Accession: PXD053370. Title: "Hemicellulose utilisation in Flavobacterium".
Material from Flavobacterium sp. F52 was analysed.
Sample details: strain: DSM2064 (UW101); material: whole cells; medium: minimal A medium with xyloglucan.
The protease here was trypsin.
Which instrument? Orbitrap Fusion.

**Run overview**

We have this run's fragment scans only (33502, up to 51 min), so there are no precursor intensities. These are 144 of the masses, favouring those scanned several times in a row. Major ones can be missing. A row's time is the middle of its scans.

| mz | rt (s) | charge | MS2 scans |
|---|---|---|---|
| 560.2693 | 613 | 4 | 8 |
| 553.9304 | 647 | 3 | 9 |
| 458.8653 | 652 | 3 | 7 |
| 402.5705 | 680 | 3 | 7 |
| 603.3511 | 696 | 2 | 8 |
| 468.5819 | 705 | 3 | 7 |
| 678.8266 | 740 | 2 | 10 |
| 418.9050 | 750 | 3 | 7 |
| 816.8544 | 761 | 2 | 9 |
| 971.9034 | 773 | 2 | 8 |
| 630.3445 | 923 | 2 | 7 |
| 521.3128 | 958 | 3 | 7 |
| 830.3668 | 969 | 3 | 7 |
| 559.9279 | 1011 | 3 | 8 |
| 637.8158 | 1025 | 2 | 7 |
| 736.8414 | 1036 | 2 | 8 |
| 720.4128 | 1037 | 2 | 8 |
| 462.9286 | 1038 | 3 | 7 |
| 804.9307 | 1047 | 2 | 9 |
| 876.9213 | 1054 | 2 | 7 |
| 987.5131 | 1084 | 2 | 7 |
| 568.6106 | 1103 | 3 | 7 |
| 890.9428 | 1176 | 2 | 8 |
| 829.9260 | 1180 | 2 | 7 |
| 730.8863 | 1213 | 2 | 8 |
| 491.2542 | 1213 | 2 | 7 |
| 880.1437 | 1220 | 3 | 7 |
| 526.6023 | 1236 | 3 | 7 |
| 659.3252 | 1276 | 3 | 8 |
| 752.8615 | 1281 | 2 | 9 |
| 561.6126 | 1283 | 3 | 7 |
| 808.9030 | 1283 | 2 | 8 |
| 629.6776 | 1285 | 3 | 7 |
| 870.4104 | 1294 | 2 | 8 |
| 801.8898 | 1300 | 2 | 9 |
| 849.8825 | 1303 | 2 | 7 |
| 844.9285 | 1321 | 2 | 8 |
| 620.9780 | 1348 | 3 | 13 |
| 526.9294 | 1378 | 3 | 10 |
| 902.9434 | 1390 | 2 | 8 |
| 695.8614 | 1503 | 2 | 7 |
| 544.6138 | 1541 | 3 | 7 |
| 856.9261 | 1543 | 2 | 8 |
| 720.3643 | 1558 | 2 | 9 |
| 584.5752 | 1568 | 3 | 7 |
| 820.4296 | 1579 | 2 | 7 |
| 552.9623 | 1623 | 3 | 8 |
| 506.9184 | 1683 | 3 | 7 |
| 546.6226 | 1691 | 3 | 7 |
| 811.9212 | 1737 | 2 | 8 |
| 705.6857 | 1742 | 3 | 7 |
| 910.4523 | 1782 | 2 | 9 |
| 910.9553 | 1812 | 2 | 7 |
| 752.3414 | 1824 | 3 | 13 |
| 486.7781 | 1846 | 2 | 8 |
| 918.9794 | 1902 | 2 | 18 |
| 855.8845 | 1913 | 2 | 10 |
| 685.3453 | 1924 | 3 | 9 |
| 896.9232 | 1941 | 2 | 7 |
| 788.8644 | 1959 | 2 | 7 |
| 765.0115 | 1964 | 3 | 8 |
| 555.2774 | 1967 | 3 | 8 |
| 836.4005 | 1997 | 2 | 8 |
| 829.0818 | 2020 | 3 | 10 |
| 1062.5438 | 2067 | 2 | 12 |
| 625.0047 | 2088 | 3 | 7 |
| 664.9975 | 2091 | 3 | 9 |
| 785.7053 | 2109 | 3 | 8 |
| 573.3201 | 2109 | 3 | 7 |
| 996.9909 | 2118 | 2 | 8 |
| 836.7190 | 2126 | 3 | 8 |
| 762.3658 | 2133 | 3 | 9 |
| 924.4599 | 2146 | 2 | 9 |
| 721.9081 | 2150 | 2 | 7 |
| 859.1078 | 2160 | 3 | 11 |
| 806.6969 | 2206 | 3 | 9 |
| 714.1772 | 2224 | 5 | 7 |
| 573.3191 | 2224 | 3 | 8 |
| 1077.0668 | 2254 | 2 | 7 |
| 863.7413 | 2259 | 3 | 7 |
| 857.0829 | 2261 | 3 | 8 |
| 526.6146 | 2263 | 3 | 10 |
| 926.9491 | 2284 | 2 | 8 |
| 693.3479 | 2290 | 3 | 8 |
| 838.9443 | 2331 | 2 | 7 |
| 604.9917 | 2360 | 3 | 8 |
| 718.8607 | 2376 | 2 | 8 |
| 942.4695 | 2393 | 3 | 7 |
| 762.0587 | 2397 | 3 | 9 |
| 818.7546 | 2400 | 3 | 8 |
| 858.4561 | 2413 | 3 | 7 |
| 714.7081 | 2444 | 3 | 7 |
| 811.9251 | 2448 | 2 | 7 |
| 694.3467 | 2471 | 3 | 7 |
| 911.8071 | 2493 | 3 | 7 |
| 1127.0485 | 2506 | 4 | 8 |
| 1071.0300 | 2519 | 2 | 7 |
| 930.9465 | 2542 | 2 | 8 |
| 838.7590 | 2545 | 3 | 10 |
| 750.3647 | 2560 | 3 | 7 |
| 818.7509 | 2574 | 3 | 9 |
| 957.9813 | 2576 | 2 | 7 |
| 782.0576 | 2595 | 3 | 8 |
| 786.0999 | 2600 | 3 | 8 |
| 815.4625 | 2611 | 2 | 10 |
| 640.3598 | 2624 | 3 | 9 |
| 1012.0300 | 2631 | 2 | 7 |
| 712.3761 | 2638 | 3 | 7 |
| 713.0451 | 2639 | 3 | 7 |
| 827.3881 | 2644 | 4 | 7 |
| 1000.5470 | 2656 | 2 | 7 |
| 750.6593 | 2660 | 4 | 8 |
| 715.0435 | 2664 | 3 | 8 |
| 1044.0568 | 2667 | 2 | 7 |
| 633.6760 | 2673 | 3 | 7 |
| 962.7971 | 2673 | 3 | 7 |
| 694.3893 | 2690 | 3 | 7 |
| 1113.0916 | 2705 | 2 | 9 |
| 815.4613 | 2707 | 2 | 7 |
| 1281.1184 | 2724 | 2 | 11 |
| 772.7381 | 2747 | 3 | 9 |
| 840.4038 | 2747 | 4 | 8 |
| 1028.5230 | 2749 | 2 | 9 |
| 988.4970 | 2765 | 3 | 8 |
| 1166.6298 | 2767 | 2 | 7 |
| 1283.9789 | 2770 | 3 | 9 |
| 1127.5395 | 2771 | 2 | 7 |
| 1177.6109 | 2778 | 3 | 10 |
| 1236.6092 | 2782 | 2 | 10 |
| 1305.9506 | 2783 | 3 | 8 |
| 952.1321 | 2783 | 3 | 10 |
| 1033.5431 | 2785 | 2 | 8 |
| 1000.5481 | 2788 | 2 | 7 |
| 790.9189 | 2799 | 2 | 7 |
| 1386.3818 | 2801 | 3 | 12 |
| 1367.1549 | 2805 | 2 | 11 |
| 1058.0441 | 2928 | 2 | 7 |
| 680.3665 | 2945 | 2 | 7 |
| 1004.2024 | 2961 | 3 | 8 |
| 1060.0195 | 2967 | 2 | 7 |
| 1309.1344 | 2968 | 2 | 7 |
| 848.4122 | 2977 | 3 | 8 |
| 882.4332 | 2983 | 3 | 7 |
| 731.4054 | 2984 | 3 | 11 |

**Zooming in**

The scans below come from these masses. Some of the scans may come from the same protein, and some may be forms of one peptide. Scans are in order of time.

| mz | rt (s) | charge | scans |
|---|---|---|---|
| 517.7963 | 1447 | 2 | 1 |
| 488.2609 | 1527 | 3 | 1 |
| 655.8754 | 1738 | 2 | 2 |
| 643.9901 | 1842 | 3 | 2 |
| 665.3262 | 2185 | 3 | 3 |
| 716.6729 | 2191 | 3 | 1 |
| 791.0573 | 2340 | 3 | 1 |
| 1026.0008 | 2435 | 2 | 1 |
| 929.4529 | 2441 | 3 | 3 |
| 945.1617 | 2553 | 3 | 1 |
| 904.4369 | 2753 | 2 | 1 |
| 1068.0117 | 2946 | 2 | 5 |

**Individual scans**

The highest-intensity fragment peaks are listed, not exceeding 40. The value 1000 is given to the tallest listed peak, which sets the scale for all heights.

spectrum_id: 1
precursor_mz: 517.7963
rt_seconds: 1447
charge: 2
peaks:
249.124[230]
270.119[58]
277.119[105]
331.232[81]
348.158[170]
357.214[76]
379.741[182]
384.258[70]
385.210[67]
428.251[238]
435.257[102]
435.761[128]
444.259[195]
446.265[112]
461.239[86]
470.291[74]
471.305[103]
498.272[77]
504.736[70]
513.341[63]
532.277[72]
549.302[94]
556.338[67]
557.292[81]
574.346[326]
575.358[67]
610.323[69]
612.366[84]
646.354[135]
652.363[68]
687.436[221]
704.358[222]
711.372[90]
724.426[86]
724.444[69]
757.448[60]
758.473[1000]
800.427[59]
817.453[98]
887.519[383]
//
Peptide call: FEALKDLAK 99%
Peak annotations:
* 249.124 = a2
* 277.119 = b2
* 331.232 = y3
* 348.158 = b3
* 357.214 = int(LKD)
* 379.741 = y7^2
* 428.251 = y4-H2O
* 435.257 = y8-H2O^2
* 444.259 = y8^2
* 446.265 = y4
* 461.239 = b4
* 556.338 = y5-H2O
* 574.346 = y5
* 687.436 = y6
* 704.358 = b6
* 758.473 = y7
* 800.427 = b7-NH3
* 817.453 = b7
* 887.519 = y8

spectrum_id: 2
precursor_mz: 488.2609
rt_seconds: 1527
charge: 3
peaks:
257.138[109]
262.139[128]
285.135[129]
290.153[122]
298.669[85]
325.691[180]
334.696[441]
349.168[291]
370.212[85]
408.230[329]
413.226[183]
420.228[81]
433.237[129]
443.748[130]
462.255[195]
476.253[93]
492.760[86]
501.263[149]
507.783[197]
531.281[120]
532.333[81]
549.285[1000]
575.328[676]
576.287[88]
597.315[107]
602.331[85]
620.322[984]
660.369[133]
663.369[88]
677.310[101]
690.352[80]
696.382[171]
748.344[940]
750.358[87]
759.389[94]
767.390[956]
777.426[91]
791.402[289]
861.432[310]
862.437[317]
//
Peptide call: HFKPSVFASLSDK 99%
Peak annotations:
* 257.138 = a2
* 262.139 = y2
* 285.135 = b2
* 290.153 = b5-H2O^2
* 349.168 = y3
* 413.226 = b3
* 462.255 = y4
* 501.263 = b9^2
* 531.281 = y5-H2O
* 549.285 = y5
* 597.315 = b5
* 620.322 = y6
* 663.369 = y12^2
* 696.382 = b6
* 750.358 = y7-NH3
* 767.390 = y7

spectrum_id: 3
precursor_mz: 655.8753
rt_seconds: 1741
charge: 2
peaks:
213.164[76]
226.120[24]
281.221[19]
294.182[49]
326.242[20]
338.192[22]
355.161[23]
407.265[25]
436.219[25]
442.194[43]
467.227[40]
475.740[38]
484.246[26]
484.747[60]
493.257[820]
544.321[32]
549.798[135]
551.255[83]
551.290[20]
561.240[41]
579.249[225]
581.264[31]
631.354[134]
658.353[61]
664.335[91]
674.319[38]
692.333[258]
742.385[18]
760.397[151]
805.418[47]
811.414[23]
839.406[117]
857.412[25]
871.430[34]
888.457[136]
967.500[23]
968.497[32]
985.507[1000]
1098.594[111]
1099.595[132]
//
Peptide call: IVIPQESHIFK 99%
Peak annotations:
* 294.182 = y2
* 326.242 = b3
* 355.161 = int(PQE)
* 407.265 = y3
* 436.219 = y7-NH3^2
* 442.194 = int(PQES)
* 467.227 = int(ESHI)
* 484.246 = y8-H2O^2
* 484.747 = y8-NH3^2
* 493.257 = y8^2
* 544.321 = y4
* 549.798 = y9^2
* 579.249 = int(PQESH)
* 631.354 = y5
* 692.333 = int(PQESHI)
* 742.385 = y6-H2O
* 760.397 = y6
* 871.430 = y7-NH3
* 888.457 = y7
* 967.500 = y8-H2O
* 985.507 = y8
* 1098.594 = y9
* 1099.595 = y9 M+1

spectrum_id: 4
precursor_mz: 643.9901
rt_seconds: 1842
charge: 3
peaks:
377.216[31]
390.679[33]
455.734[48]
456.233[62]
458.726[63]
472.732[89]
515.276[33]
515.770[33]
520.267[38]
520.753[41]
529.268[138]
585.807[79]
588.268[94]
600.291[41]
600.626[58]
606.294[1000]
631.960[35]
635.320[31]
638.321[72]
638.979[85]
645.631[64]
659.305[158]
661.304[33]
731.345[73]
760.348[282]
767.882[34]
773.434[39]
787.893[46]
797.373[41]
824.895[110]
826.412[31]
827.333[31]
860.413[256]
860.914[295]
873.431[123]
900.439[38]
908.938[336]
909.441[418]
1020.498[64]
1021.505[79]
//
Peptide call: LPADKQQEFLTAYYDK 99%
Peak annotations:
* 455.734 = b8^2
* 520.267 = b9-H2O^2
* 520.753 = b9-NH3^2
* 529.268 = b9^2
* 585.807 = b10^2
* 588.268 = y4
* 606.294 = y15^3
* 638.321 = precursor-NH3^3
* 659.305 = y5
* 760.348 = y6
* 824.895 = y13^2
* 826.412 = b14-NH3^2
* 860.413 = y14^2
* 860.914 = y14^2 M+1
* 873.431 = y7
* 900.439 = y15-NH3^2
* 908.938 = y15^2
* 909.441 = y15^2 M+1
* 1020.498 = y8
* 1021.505 = y8 M+1

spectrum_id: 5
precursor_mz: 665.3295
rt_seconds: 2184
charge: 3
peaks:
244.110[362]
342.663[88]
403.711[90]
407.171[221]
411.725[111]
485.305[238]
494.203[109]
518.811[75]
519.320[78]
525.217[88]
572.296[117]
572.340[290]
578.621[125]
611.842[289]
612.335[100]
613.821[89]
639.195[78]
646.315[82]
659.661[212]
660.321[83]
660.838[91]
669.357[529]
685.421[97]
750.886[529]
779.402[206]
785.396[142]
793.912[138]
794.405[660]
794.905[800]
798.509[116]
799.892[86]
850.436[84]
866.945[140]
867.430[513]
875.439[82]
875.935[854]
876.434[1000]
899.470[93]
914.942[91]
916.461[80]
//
Peptide call: GWYSYN(deam)ADTHIISPIAGK 98%
Peak annotations:
* 244.110 = b2
* 407.171 = b3
* 485.305 = y5
* 494.203 = b4
* 518.811 = y10^2
* 572.340 = y6
* 611.842 = y12^2
* 646.315 = y17^3
* 660.838 = y13-NH3^2
* 669.357 = y13^2
* 685.421 = y7
* 750.886 = y14^2
* 785.396 = y15-H2O^2
* 794.405 = y15^2
* 794.905 = y15^2 M+1
* 798.509 = y8
* 867.430 = y16-NH3^2
* 875.935 = y16^2
* 876.434 = y16^2 M+1

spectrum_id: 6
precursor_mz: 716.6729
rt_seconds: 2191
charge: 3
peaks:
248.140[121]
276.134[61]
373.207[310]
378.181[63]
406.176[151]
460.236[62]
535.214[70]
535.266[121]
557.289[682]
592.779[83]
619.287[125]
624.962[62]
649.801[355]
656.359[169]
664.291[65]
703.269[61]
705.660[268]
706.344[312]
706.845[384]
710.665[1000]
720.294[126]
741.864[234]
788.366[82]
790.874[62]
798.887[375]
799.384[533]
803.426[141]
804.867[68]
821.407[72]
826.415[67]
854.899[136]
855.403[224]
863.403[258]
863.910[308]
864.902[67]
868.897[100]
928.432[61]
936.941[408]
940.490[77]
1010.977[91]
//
Peptide call: QFFENALNDEHFVPSPEK 99%
Peak annotations:
* 248.140 = a2
* 276.134 = b2
* 373.207 = y3
* 406.176 = b3-NH3
* 460.236 = y4
* 535.214 = b4-NH3
* 535.266 = y9^2
* 557.289 = y5
* 592.779 = y10^2
* 624.962 = y16^3
* 649.801 = y11^2
* 656.359 = y6
* 664.291 = b11-H2O^2
* 706.344 = y12^2
* 706.845 = y12^2 M+1
* 710.665 = precursor-H2O^3
* 720.294 = b6-NH3
* 741.864 = y13^2
* 798.887 = y14^2
* 799.384 = y14^2 M+1
* 803.426 = y7
* 854.899 = y15-NH3^2
* 855.403 = y15-NH3^2 M+1
* 863.403 = y15^2
* 863.910 = y15^2 M+1
* 936.941 = b16^2
* 940.490 = y8

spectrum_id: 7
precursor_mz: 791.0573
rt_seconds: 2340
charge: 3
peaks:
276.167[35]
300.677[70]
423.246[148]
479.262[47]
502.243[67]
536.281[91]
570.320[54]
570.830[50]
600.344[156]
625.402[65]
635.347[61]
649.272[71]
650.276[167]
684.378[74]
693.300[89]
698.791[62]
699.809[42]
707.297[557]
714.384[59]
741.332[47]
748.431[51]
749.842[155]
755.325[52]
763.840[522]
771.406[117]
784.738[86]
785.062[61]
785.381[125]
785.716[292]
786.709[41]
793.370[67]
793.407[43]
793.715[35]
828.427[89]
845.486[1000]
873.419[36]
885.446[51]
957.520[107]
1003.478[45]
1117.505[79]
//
Peptide call: DTAHFHQFSNNNIPLVFVDR 90%
Peak annotations:
* 423.246 = y7^2
* 536.281 = y4
* 635.347 = y5
* 650.276 = b11^2
* 698.791 = b12-NH3^2
* 707.297 = b12^2
* 748.431 = y6
* 755.325 = b13-NH3^2
* 763.840 = b13^2
* 785.381 = precursor-NH3^3
* 785.716 = precursor-NH3^3 M+1
* 845.486 = y7

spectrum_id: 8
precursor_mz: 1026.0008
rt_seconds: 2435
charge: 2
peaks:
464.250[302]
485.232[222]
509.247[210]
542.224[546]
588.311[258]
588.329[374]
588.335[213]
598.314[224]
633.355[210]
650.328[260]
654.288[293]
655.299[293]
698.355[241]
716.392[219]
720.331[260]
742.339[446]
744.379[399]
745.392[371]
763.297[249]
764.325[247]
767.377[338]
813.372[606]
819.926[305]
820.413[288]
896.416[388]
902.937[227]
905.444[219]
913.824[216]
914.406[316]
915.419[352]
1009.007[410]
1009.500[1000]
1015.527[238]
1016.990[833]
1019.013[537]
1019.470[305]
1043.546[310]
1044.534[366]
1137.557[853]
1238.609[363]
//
Peptide call: YSYQSLATPSSVIDFNMK 90%
Peak annotations:
* 542.224 = b4
* 654.288 = y5
* 742.339 = b6
* 767.377 = y6
* 813.372 = b7
* 896.416 = b8-H2O
* 1016.990 = precursor-H2O^2
* 1137.557 = y10
* 1238.609 = y11

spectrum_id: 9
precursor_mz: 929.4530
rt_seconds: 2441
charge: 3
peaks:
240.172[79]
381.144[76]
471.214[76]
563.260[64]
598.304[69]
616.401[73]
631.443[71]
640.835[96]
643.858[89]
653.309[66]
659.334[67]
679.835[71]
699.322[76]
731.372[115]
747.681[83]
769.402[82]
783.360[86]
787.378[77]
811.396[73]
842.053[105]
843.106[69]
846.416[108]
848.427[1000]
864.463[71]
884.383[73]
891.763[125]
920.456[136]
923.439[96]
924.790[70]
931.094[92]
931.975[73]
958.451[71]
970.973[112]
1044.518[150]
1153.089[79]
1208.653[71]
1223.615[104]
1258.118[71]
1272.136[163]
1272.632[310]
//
Peptide call: NEPGSITFQADEVNVGYLETEAFKK 60%
Peak annotations:
* 381.144 = b4-NH3
* 699.322 = b7
* 846.416 = b8
* 848.427 = y23^3
* 923.439 = precursor-H2O^3
* 970.973 = y17^2
* 1044.518 = y18^2
* 1223.615 = y22^2
* 1272.136 = y23^2
* 1272.632 = y23^2 M+1

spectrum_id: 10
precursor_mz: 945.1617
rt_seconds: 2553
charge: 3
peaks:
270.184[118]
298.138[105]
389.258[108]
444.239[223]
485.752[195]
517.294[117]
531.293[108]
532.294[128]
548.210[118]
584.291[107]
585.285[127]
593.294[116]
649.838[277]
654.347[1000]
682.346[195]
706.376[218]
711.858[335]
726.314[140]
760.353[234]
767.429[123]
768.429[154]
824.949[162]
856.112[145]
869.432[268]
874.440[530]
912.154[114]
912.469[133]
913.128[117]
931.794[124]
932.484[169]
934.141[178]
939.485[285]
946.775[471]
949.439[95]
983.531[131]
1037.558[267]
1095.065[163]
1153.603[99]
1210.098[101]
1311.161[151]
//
Peptide call: VIGFNNDPISQIIDPNLSTITHPAEK 90%
Peak annotations:
* 270.184 = b3
* 298.138 = int(PAE)
* 444.239 = y4
* 531.293 = b5
* 654.347 = y12^2
* 682.346 = y6
* 711.858 = y13^2
* 760.353 = b7
* 824.949 = y15^2
* 874.440 = y24^3
* 932.484 = y17^2
* 939.485 = precursor-NH3^3
* 983.531 = y9
* 1037.558 = y19^2
* 1095.065 = y20^2
* 1311.161 = y24^2

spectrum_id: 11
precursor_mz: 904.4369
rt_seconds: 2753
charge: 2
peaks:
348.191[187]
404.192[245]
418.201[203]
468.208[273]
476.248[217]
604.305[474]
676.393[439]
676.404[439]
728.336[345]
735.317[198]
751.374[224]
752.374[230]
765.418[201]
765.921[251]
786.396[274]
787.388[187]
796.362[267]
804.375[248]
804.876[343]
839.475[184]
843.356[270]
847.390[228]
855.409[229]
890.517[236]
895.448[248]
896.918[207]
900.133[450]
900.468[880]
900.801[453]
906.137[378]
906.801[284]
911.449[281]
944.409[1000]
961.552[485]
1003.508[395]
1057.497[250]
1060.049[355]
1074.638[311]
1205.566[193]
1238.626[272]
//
Peptide call: SIFQQFITDYFENR 99%
Peak annotations:
* 348.191 = b3
* 404.192 = int(FQQ)
* 418.201 = y3
* 476.248 = b4
* 604.305 = b5
* 728.336 = y5
* 751.374 = b6
* 804.375 = y12^2
* 804.876 = y12^2 M+1
* 843.356 = y6
* 944.409 = y7
* 1057.497 = y8

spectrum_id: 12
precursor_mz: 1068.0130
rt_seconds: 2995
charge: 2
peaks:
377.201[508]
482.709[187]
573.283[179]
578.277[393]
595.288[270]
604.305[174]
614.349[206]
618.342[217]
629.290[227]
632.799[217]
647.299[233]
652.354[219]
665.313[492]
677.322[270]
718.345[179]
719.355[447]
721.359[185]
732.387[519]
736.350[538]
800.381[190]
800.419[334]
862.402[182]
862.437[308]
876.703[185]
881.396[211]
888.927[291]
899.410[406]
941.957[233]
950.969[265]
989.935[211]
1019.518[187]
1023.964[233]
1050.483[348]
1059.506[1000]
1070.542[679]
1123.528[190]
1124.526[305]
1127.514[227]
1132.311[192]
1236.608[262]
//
Peptide call: YALETSAYLDFENQITEK 99%
Peak annotations:
* 377.201 = y3
* 578.277 = b5
* 618.342 = y5
* 647.299 = b6-H2O
* 665.313 = b6
* 718.345 = b7-H2O
* 732.387 = y6
* 736.350 = b7
* 881.396 = b8-H2O
* 899.410 = b8
* 941.957 = y16-H2O^2
* 950.969 = y16^2
* 1059.506 = precursor-NH3^2
* 1123.528 = y9
* 1127.514 = b10
* 1236.608 = y10

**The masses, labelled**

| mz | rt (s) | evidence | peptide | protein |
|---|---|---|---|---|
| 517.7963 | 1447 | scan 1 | FEALKDLAK | ptrB |
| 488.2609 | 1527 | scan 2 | HFKPSVFASLSDK | - |
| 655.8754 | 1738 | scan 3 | IVIPQESHIFK | - |
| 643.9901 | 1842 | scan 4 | LPADKQQEFLTAYYDK | - |
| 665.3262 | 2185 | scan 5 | GWYSYN(deam)ADTHIISPIAGK | - |
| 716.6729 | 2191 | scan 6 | QFFENALNDEHFVPSPEK | - |
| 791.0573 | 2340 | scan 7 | DTAHFHQFSNNNIPLVFVDR | Alanine racemase (A0A444VSR9) |
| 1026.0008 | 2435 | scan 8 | YSYQSLATPSSVIDFNMK | ptrB |
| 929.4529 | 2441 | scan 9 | NEPGSITFQADEVNVGYLETEAFKK (uncertain) | murA, if the peptide is right |
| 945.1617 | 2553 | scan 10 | VIGFNNDPISQIIDPNLSTITHPAEK | Alanine racemase (A0A444VSR9) |
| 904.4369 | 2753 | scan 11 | SIFQQFITDYFENR | - |
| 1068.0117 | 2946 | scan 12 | YALETSAYLDFENQITEK | - |

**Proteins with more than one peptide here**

- Scans 1 and 8: 2 peptides of Proline-specific endopeptidase (ptrB, A0AAC9CWZ4, Flavobacterium anhuiense). These scans cover residues 381-398 and 665-673 of its 686 residues.
- Scans 7 and 10: 2 peptides of Alanine racemase (NU08_4279, A0A444VSR9, Flavobacterium anhuiense). These scans cover residues 134-153 and 278-303 of its 342 residues.